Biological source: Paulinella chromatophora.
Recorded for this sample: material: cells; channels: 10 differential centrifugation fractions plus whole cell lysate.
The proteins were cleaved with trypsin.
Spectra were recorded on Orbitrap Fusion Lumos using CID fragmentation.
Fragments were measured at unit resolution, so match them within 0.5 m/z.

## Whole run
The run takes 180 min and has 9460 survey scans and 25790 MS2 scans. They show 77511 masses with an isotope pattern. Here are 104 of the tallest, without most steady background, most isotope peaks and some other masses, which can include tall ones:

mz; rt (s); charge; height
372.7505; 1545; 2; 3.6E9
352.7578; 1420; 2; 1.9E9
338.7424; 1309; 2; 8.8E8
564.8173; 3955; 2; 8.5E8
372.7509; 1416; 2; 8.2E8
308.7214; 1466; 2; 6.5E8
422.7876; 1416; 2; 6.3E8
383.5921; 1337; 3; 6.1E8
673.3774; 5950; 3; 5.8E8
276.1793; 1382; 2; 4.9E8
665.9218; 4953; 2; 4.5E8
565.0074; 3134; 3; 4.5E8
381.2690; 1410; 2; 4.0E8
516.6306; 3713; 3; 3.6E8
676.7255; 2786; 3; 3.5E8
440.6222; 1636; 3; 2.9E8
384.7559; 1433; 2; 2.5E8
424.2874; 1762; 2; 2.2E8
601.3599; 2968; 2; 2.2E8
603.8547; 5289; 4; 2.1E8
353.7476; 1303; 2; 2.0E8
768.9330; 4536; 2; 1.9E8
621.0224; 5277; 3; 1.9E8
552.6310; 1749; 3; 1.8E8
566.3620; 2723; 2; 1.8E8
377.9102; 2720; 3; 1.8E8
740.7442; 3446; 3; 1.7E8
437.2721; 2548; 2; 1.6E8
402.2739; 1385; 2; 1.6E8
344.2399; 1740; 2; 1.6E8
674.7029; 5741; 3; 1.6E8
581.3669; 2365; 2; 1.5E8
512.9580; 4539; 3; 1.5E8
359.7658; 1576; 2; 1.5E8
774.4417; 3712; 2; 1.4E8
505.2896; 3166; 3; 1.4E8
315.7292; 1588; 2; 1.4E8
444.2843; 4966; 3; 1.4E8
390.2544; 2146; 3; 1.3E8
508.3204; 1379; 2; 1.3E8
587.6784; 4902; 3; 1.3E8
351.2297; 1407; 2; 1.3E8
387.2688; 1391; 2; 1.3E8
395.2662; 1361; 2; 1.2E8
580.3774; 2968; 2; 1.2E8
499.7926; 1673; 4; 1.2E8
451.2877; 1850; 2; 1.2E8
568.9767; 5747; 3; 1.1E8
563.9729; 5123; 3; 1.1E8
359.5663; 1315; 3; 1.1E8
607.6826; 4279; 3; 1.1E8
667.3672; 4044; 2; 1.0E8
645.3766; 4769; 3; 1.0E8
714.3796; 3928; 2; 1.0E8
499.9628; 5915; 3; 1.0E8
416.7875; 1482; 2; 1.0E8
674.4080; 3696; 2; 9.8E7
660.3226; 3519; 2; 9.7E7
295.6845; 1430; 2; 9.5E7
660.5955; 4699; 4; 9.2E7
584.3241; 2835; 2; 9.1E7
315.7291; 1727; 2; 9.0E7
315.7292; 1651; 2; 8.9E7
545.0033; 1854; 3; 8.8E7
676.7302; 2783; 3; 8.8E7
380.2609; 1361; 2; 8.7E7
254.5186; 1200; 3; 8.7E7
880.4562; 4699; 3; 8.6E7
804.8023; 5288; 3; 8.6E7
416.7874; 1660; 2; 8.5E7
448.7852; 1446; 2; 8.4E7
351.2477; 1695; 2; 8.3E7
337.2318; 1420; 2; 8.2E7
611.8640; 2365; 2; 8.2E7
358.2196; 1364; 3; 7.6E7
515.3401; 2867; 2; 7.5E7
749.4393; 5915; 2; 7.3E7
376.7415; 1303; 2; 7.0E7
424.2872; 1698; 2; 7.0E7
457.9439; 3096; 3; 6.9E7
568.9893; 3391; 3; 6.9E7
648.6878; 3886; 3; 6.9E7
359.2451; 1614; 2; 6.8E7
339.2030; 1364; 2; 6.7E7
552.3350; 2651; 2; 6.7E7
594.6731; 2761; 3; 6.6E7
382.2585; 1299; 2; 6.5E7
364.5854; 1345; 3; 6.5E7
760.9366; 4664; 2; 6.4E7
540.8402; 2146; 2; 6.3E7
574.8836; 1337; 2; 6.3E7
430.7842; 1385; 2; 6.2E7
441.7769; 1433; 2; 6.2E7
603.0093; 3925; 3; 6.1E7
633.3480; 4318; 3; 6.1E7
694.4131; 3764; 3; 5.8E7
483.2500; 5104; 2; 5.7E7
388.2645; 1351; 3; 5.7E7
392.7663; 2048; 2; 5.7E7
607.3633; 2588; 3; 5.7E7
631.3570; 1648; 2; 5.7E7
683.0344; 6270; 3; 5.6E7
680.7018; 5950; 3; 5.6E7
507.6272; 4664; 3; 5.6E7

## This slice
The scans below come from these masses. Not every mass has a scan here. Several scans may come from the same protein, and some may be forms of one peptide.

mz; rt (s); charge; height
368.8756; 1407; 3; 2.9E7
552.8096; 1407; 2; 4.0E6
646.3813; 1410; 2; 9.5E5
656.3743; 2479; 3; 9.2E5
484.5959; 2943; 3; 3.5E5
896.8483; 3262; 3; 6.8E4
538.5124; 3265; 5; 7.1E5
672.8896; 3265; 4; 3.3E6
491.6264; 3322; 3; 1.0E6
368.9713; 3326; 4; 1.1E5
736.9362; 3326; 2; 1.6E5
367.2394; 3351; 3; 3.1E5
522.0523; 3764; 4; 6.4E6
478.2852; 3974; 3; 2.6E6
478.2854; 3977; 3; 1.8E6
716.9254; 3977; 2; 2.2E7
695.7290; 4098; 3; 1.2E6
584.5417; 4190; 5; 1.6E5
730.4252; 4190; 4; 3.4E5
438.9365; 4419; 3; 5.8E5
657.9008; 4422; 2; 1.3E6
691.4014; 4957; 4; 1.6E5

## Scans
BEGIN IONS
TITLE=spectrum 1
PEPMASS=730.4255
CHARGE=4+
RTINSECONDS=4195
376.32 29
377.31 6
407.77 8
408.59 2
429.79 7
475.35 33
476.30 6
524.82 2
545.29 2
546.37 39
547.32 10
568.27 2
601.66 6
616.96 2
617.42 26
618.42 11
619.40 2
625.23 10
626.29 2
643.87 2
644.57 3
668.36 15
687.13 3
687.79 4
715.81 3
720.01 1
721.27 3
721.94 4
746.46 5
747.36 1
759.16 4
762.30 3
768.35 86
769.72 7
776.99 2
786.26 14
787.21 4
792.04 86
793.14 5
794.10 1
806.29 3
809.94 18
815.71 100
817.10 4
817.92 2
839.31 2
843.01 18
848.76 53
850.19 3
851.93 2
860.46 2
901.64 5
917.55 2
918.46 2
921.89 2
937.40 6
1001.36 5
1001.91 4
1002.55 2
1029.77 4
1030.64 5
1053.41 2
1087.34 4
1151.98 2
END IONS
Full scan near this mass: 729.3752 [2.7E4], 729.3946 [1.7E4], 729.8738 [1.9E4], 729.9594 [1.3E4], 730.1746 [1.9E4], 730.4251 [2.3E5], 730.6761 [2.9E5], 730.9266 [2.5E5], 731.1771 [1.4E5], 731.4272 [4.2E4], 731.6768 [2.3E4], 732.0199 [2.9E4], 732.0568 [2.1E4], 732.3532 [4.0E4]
Proposed sequence: [TMT6plex]-RVTIN[Deamidated]K[TMT6plex]DTTTIVAEGNEAAVK[TMT6plex]
Certainty: high, 95%
From: Chaperonin GroEL (groEL, B1X3Z7, Paulinella chromatophora)
Ions assigned: 376.32 y1, 377.31 y1 13C, 407.77 b5++, 475.35 y2, 476.30 y2 13C, 546.37 y3, 547.32 y3 13C, 617.42 y4, 618.42 y4 13C, 625.23 b13+++, 668.36 b14+++, 746.46 y5, 747.36 y5 13C, 768.35 b17+++, 792.04 b18+++, 815.71 b19+++, 817.10 y14++, 848.76 b20+++, 901.64 b12++, 917.55 y7, 1087.34 b16++

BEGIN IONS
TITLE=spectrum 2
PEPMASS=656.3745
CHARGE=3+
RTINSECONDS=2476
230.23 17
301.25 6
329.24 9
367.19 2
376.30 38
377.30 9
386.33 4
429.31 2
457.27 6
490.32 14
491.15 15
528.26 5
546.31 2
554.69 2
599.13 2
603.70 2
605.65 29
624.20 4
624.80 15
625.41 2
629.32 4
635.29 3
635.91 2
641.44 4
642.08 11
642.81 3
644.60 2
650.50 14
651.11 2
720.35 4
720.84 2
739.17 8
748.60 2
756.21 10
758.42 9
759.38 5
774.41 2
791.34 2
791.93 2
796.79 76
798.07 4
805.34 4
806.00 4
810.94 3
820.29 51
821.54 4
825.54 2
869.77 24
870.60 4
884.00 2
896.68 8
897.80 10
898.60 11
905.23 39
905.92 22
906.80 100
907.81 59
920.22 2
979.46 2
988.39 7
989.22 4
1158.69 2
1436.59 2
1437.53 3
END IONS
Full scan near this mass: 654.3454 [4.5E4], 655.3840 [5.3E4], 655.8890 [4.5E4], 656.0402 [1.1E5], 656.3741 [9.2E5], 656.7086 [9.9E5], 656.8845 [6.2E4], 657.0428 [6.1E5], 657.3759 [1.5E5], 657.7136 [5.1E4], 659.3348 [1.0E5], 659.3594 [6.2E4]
Proposed sequence: [TMT6plex]-VGAATETEMK[TMT6plex]DK[TMT6plex]
Certainty: very high, 99%
From: Chaperonin GroEL (groEL, B1X3Z7, Paulinella chromatophora)
Ions assigned: 301.25 a1, 329.24 b1, 376.30 y1, 377.30 y1 13C, 386.33 b2, 429.31 a3, 457.27 b3, 490.32 y4++, 491.15 y2, 528.26 b4, 605.65 y6++, 629.32 b5, 650.50 precursor-H2O+++, 720.35 y8++, 739.17 b10++, 756.21 y9++, 758.42 b6, 759.38 b6 13C, 791.34 y10++, 796.79 b11++, 810.94 y11-H2O++, 820.29 y11++, 988.39 b8, 989.22 b8 13C

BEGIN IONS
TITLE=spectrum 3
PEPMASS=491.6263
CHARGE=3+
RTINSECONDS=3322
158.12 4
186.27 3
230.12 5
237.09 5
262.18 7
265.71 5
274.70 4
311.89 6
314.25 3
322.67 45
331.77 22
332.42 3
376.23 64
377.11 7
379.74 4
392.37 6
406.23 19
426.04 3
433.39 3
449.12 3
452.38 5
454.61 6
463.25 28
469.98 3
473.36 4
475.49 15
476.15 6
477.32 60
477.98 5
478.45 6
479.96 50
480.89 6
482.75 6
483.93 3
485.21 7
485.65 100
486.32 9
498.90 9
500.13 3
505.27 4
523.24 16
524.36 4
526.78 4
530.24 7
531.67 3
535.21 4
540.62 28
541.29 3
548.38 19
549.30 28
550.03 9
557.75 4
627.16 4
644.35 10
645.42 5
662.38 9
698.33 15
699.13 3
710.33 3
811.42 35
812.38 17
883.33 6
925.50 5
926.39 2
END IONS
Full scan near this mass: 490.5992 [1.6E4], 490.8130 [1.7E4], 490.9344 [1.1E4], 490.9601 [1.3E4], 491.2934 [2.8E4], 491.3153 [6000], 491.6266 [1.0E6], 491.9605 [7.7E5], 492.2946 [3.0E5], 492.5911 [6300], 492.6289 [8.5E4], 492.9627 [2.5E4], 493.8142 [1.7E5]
Proposed sequence: LRLEDAINATK[TMT6plex]
Certainty: very high, 99%
From: Chaperonin GroEL (groEL, B1X3Z7, Paulinella chromatophora)
Ions assigned: 314.25 b5++, 331.77 y4++, 376.23 y1, 377.11 y1 13C, 406.23 b7++, 463.25 b8++, 477.32 y2, 485.65 precursor-H2O+++, 498.90 b9++, 548.38 y3, 549.30 b10++, 644.35 y4-H2O, 662.38 y4, 698.33 b6, 811.42 b7, 812.38 b7 13C, 925.50 b8, 926.39 b8 13C

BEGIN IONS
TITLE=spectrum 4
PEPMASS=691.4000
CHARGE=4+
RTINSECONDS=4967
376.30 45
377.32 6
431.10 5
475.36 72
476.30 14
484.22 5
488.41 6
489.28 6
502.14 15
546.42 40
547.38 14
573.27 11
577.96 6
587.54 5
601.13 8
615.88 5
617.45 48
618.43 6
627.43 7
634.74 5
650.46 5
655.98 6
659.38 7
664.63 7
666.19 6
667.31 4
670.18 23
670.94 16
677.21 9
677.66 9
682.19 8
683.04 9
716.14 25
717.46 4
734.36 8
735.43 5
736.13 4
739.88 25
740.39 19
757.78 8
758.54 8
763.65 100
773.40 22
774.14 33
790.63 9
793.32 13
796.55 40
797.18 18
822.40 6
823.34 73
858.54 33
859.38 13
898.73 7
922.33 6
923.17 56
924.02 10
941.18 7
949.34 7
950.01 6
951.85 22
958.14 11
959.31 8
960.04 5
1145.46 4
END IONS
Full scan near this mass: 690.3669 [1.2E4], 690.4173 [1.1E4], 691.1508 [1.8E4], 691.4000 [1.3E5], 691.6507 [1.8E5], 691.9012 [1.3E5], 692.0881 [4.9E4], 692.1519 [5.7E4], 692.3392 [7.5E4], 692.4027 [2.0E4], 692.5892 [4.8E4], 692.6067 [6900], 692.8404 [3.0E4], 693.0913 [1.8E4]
Relative to scan 1, the neutral mass is about 156.10 Da lighter. The peaks in common include scan 1's y1, y2, y3 and y4. Shifted by that mass, divided by the ion's charge: that scan's b12++ to 823.34 (b11++ here).
Proposed sequence: [TMT6plex]-VTINK[TMT6plex]DTTTIVAEGN[Deamidated]EAAVK[TMT6plex]
Certainty: low, 55%
Other candidates: [TMT6plex]-VTIN[Deamidated]K[TMT6plex]DTTTIVAEGNEAAVK[TMT6plex] [very low, 25%]
From: Chaperonin GroEL (groEL, B1X3Z7, Paulinella chromatophora), if the peptide is right
Ions assigned under the best match: 376.30 y1, 377.32 y1 13C, 475.36 y2, 476.30 y2 13C, 546.42 y3, 547.38 y3 13C, 617.45 y4, 618.43 y4 13C, 773.40 b10++, 823.34 b11++, 858.54 b12++, 923.17 b13++, 951.85 b14++

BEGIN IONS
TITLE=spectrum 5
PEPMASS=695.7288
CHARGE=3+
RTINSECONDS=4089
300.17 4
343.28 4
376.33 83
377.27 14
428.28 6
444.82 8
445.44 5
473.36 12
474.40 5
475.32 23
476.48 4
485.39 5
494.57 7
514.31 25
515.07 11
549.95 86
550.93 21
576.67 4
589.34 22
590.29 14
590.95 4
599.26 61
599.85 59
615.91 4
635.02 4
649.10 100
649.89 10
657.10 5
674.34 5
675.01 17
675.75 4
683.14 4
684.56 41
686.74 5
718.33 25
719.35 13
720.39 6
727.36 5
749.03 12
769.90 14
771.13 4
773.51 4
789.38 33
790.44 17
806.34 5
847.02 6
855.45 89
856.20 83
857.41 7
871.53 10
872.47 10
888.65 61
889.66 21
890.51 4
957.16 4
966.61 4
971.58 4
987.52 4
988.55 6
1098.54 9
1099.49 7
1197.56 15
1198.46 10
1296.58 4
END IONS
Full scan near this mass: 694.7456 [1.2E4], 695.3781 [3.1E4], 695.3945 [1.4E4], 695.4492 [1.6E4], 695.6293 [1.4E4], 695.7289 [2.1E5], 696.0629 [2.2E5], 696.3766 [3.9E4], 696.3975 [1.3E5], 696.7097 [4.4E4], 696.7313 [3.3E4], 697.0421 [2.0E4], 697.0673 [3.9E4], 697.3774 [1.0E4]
Proposed sequence: [TMT6plex]-IAQNAGAN[Deamidated]GAVVAENVK[TMT6plex]
Certainty: moderate, 70%
Other candidates: [TMT6plex]-IAQN[Deamidated]AGANGAVVAENVK[TMT6plex] [very low, 10%]
From: Chaperonin GroEL (groEL, B1X3Z7, Paulinella chromatophora)
Ions assigned under the best match: 343.28 b1, 376.33 y1, 377.27 y1 13C, 444.82 y6++, 475.32 y2, 476.48 y2 13C, 514.31 a3 or b9++, 549.95 b10++, 589.34 y3, 599.26 b11++, 615.91 y10++, 649.10 b12++, 684.56 b13++, 718.33 y4, 719.35 y4 13C, 727.36 b5, 749.03 b14++, 789.38 y5, 790.44 y5 13C, 855.45 b7 or b16++, 888.65 y6, 889.66 y6 13C, 987.52 y7, 1098.54 b10, 1099.49 b10 13C, 1197.56 b11, 1198.46 b11 13C, 1296.58 b12

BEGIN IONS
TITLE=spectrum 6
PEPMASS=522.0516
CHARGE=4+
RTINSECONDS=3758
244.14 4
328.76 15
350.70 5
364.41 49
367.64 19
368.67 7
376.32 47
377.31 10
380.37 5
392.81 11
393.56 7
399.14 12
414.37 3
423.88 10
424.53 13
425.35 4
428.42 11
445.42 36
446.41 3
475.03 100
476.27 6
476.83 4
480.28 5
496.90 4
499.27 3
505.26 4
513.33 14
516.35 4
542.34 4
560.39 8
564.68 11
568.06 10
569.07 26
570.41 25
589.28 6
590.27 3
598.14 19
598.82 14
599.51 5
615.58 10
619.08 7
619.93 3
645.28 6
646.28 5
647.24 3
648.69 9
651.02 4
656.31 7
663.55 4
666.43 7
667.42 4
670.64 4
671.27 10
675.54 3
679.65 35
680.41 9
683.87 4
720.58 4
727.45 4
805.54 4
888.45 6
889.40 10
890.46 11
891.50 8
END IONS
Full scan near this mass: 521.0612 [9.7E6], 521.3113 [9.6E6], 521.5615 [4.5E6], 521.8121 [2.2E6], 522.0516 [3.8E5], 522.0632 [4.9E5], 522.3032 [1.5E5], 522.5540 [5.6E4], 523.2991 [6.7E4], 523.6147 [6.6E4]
Proposed sequence: [TMT6plex]-IAQNAGANGAVVAENVK[TMT6plex] picked at isotope +1
Certainty: high, 95%
From: Chaperonin GroEL (groEL, B1X3Z7, Paulinella chromatophora)
Ions assigned: 364.41 b5++, 376.32 y1, 377.31 y1 13C, 414.37 b2, 428.42 b7++, 475.03 y2, 542.34 b3, 589.28 y3, 598.82 b11++, 615.58 y10++, 648.69 b12++, 651.02 y11++, 656.31 b4, 679.65 y12++, 727.45 b5, 888.45 y6

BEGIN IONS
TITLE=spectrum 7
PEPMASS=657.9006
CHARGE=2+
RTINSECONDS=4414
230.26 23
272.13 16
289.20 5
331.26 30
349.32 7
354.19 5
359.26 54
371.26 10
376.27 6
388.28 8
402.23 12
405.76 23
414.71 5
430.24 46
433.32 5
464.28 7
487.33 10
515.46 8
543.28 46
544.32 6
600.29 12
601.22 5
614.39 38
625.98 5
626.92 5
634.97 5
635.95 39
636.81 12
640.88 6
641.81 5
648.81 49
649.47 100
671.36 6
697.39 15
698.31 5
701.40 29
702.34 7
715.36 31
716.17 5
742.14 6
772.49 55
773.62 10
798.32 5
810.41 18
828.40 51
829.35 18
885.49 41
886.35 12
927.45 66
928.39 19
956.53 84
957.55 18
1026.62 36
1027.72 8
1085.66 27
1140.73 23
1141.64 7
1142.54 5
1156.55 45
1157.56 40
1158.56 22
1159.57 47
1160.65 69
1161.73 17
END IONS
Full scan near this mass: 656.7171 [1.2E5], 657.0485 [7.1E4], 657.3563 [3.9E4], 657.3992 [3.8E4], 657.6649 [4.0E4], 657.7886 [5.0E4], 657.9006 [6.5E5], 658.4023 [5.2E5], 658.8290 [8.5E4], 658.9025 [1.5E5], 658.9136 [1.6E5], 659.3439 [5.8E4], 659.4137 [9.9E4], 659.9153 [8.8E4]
Proposed sequence: [TMT6plex]-EALATLVVNR
Certainty: very high, 99%
From: Chaperonin GroEL (groEL, B1X3Z7, Paulinella chromatophora)
Ions assigned: 272.13 y2-NH3, 289.20 y2, 331.26 a1, 359.26 b1, 371.26 y3-NH3, 388.28 y3, 402.23 a2, 430.24 b2, 487.33 y4, 543.28 b3, 544.32 b3 13C, 600.29 y5, 601.22 y5 13C, 614.39 b4, 648.81 precursor-H2O++, 697.39 b5-H2O, 698.31 b5-H2O 13C, 701.40 y6, 702.34 y6 13C, 715.36 b5, 716.17 b5 13C, 772.49 y7, 773.62 y7 13C, 810.41 b6-H2O, 828.40 b6, 829.35 b6 13C, 885.49 y8, 886.35 y8 13C, 927.45 b7, 928.39 b7 13C, 956.53 y9, 957.55 y9 13C, 1026.62 b8, 1027.72 b8 13C, 1140.73 b9, 1141.64 b9 13C

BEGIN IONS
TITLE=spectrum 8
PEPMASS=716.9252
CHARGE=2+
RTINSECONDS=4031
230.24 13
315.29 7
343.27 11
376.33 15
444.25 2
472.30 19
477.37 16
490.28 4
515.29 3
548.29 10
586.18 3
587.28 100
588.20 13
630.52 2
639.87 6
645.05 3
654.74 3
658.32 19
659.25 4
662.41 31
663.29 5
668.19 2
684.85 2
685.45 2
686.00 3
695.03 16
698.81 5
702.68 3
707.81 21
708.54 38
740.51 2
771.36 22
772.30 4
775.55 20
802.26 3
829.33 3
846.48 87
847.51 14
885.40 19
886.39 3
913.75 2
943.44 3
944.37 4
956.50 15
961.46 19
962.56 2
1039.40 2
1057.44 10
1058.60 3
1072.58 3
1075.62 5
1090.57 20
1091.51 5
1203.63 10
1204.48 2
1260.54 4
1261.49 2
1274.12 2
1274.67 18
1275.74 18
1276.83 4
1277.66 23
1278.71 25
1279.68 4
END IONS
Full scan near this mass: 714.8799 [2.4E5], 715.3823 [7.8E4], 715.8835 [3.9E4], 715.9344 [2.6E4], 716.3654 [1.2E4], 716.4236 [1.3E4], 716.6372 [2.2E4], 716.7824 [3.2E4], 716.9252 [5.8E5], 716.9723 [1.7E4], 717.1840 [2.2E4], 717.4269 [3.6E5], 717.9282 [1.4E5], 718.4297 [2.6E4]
Against scan 3, this peptide measures about 40.02 Da lighter. The peaks in common include that scan's y1, y2, y3 and y4. Shifted by that mass: scan 3's b6 to 658.32 (b4 here), b7 to 771.36 (b5 here), b8 to 885.40 (b6 here).
Proposed sequence: [TMT6plex]-LEDAINATK[TMT6plex]
Certainty: very high, 99%
From: Chaperonin GroEL (groEL, B1X3Z7, Paulinella chromatophora)
Ions assigned: 315.29 a1, 343.27 b1, 376.33 y1, 444.25 a2, 472.30 b2, 477.37 y2, 548.29 y3, 587.28 b3, 588.20 b3 13C, 658.32 b4, 659.25 b4 13C, 662.41 y4, 663.29 y4 13C, 707.81 precursor-H2O++, 771.36 b5, 772.30 b5 13C, 775.55 y5, 846.48 y6, 847.51 y6 13C, 885.40 b6, 886.39 b6 13C, 943.44 y7-H2O, 956.50 b7, 961.46 y7, 962.56 y7 13C, 1057.44 b8, 1058.60 b8 13C, 1072.58 y8-H2O, 1090.57 y8, 1091.51 y8 13C

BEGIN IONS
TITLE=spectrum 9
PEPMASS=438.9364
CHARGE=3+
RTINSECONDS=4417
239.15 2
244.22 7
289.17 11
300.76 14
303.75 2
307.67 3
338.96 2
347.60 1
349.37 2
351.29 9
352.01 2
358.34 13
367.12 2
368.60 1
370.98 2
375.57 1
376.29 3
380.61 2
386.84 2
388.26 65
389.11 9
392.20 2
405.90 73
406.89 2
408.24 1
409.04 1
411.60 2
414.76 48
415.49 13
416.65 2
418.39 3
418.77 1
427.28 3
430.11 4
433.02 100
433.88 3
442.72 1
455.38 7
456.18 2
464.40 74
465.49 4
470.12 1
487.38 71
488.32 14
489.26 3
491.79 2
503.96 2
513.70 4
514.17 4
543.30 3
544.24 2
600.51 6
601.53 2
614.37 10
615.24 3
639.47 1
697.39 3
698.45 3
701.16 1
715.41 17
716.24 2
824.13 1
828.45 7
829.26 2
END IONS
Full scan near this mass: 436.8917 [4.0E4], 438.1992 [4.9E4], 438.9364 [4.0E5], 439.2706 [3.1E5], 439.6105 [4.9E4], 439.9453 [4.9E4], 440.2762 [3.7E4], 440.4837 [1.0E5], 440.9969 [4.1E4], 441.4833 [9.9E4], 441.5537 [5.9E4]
Same neutral mass as scan 7, at another charge and at about the same time. Shared peaks include that scan's b3, b4, b5, b6, y2, y3, y4 and y5.
Proposed sequence: [TMT6plex]-EALATLVVNR
Certainty: very high, 99%
From: Chaperonin GroEL (groEL, B1X3Z7, Paulinella chromatophora)
Ions assigned: 244.22 y4++, 289.17 y2, 300.76 y5++, 351.29 y6++, 358.34 b5++, 388.26 y3, 389.11 y3 13C, 405.90 b6-H2O++, 414.76 b6++, 430.11 b2, 433.02 precursor-H2O+++, 455.38 b7-H2O++, 464.40 b7++, 487.38 y4, 488.32 y4 13C, 543.30 b3, 600.51 y5, 601.53 y5 13C, 614.37 b4, 615.24 b4 13C, 697.39 b5-H2O, 715.41 b5, 716.24 b5 13C, 828.45 b6, 829.26 b6 13C

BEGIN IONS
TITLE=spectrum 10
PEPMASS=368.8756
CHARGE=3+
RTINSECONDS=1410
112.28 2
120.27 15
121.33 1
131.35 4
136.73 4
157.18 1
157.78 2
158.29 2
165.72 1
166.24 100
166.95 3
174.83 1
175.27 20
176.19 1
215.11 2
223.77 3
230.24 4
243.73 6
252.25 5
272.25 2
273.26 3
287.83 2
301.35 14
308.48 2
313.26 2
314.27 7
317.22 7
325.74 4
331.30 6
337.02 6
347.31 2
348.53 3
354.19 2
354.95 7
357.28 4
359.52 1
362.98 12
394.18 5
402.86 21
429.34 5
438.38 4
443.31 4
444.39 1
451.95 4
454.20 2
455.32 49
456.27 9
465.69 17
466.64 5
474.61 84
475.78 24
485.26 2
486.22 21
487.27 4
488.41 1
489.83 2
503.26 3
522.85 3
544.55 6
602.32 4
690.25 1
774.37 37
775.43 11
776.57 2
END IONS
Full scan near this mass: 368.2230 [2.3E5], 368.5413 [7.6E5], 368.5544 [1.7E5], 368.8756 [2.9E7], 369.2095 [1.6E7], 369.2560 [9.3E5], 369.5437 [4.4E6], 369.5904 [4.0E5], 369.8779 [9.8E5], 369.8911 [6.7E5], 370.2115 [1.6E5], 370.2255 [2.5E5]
Proposed sequence: [TMT6plex]-APGFGDRR
Certainty: very high, 99%
From: Chaperonin GroEL (groEL, B1X3Z7, Paulinella chromatophora)
Ions assigned: 120.27 immonium F, 166.24 y2++, 175.27 y1, 252.25 y4++, 273.26 a1, 301.35 b1, 314.27 y2-NH3, 325.74 y5++, 331.30 y2, 354.19 y6++, 362.98 precursor-H2O+++, 402.86 y7++, 429.34 y3-NH3, 455.32 b3, 456.27 b3 13C, 465.69 b7++, 486.22 y4-NH3, 487.27 y4-NH3 13C, 503.26 y4, 602.32 b4, 774.37 b6, 775.43 b6 13C

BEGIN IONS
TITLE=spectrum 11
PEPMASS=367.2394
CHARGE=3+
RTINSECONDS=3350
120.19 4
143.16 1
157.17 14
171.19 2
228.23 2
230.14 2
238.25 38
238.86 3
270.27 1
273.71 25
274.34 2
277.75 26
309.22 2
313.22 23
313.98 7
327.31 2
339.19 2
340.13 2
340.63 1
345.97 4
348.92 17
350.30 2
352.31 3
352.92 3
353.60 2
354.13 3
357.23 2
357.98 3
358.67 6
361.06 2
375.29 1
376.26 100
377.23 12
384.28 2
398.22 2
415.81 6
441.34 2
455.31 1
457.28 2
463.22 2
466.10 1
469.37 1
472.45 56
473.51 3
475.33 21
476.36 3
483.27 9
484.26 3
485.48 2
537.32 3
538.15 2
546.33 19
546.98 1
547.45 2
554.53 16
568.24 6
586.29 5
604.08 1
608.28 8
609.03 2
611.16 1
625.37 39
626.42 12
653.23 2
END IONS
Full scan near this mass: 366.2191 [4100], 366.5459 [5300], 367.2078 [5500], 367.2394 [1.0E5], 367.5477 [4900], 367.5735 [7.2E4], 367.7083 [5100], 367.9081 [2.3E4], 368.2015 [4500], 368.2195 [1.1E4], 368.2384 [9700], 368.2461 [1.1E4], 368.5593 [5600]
Proposed sequence: GVLNVAAVK[TMT6plex]
Certainty: very high, 99%
From: Chaperonin GroEL (groEL, B1X3Z7, Paulinella chromatophora)
Ions assigned: 157.17 b2, 238.25 y2++, 273.71 y3++, 277.75 b6++, 309.22 y4++, 313.22 b7++, 358.67 y5++, 376.26 y1, 377.23 y1 13C, 415.81 y6++, 472.45 y7++, 475.33 y2, 476.36 y2 13C, 483.27 b5, 484.26 b5 13C, 537.32 b6-NH3, 546.33 y3, 608.28 b7-NH3, 625.37 b7, 626.42 b7 13C

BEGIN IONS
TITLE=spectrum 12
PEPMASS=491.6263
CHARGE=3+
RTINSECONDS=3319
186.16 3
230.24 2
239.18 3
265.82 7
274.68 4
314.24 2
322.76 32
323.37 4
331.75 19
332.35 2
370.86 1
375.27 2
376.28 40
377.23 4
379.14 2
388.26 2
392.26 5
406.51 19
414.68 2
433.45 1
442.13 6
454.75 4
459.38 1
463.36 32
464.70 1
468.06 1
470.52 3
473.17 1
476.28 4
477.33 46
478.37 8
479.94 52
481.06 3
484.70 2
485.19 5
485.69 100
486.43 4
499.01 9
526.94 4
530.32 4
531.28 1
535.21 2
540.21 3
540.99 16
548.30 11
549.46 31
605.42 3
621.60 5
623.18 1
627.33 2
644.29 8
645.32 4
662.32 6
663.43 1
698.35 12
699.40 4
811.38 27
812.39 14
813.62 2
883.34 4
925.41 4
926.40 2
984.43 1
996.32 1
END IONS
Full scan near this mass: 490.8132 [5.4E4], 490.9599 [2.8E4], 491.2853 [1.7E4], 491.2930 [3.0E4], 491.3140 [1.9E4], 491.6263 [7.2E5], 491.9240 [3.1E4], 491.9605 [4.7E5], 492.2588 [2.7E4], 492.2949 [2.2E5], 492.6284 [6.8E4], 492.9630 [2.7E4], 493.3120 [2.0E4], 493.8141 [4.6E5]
The same precursor as scan 3 and at about the same time. Shared peaks include scan 3's b8++, b9++, b10++, y1, y2, y3, y4 and y4++.
Proposed sequence: LRLEDAINATK[TMT6plex]
Certainty: very high, 99%
From: Chaperonin GroEL (groEL, B1X3Z7, Paulinella chromatophora)
Ions assigned: 239.18 y2++, 274.68 y3++, 314.24 b5++, 331.75 y4++, 376.28 y1, 377.23 y1 13C, 388.26 y5++, 406.51 b7++, 463.36 b8++, 477.33 y2, 478.37 y2 13C, 485.69 precursor-H2O+++, 499.01 b9++, 530.32 y3-H2O, 531.28 y3-H2O 13C, 540.99 b10-NH3++, 548.30 y3, 549.46 b10++, 627.33 b5, 644.29 y4-H2O, 662.32 y4, 663.43 y4 13C, 698.35 b6, 699.40 b6 13C, 811.38 b7, 812.39 b7 13C, 925.41 b8, 926.40 b8 13C

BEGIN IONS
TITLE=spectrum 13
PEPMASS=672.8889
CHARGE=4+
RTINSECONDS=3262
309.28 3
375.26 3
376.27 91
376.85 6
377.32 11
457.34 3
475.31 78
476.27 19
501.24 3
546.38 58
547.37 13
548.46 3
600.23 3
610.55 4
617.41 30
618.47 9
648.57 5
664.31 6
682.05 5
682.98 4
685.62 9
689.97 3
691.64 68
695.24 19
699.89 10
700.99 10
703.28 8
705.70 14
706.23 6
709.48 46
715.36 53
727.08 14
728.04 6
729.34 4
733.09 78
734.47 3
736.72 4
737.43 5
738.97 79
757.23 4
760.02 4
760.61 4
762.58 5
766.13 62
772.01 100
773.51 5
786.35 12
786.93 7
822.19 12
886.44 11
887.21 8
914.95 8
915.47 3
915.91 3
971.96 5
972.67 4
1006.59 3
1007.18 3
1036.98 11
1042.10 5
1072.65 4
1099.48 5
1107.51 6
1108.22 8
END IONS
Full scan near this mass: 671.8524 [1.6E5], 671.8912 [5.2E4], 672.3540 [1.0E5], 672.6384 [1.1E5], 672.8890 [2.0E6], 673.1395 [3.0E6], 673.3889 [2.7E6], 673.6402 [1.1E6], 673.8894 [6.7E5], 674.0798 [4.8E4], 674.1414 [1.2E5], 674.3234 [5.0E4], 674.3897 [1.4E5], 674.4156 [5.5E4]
Compared with scan 1, the neutral mass is about 230.15 Da lighter. Recurring here: that scan's y1, y2, y3 and y4. Shifted by that mass, divided by the ion's charge: scan 1's b12++ to 786.35, b17+++ to 691.64, b18+++ to 715.36, b19+++ to 738.97, b20+++ to 772.01.
Proposed sequence: RVTINK[TMT6plex]DTTTIVAEGNEAAVK[TMT6plex]
Certainty: very high, 99%
From: Chaperonin GroEL (groEL, B1X3Z7, Paulinella chromatophora)
Ions assigned: 376.27 y1, 457.34 y2-H2O, 475.31 y2, 476.27 y2 13C, 546.38 y3, 547.37 y3 13C, 617.41 y4, 618.47 y4 13C, 691.64 b17+++, 715.36 b18+++, 738.97 b19+++, 772.01 b20+++, 786.35 b12++, 822.19 b13++, 886.44 b14++, 1036.98 b17++

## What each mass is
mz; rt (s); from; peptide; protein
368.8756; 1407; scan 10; [TMT6plex]-APGFGDRR; groEL
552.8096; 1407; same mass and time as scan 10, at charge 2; [TMT6plex]-APGFGDRR; groEL
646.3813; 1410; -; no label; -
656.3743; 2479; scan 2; [TMT6plex]-VGAATETEMK[TMT6plex]DK[TMT6plex]; groEL
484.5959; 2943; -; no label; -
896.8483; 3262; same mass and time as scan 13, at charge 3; RVTINK[TMT6plex]DTTTIVAEGNEAAVK[TMT6plex]; groEL
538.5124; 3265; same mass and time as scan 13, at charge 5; RVTINK[TMT6plex]DTTTIVAEGNEAAVK[TMT6plex]; groEL
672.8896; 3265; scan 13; RVTINK[TMT6plex]DTTTIVAEGNEAAVK[TMT6plex]; groEL
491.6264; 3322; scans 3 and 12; LRLEDAINATK[TMT6plex]; groEL
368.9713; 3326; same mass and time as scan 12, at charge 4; LRLEDAINATK[TMT6plex]; groEL
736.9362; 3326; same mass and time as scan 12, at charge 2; LRLEDAINATK[TMT6plex]; groEL
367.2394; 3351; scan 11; GVLNVAAVK[TMT6plex]; groEL
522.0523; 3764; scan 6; [TMT6plex]-IAQNAGANGAVVAENVK[TMT6plex] picked at isotope +1; groEL
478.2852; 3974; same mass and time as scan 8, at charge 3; [TMT6plex]-LEDAINATK[TMT6plex]; groEL
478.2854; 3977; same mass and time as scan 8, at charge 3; [TMT6plex]-LEDAINATK[TMT6plex]; groEL
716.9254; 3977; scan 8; [TMT6plex]-LEDAINATK[TMT6plex]; groEL
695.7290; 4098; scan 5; [TMT6plex]-IAQNAGAN[Deamidated]GAVVAENVK[TMT6plex] (site uncertain); groEL
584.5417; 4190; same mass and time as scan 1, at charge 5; [TMT6plex]-RVTIN[Deamidated]K[TMT6plex]DTTTIVAEGNEAAVK[TMT6plex]; groEL
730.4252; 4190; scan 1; [TMT6plex]-RVTIN[Deamidated]K[TMT6plex]DTTTIVAEGNEAAVK[TMT6plex]; groEL
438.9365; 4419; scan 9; [TMT6plex]-EALATLVVNR; groEL
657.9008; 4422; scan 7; [TMT6plex]-EALATLVVNR; groEL
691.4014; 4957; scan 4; [TMT6plex]-VTINK[TMT6plex]DTTTIVAEGN[Deamidated]EAAVK[TMT6plex] (uncertain); groEL, if the peptide is right

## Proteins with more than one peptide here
- Scans 1, 2, 3, 5, 6, 7, 8, 9, 10, 11, 12 and 13: 8 peptides of Chaperonin GroEL (groEL, B1X3Z7, Paulinella chromatophora). These scans cover residues 256-265, 268-284, 321-341, 379-390, 392-402 and 454-470 of its 545 residues. Scan 4 may belong here too.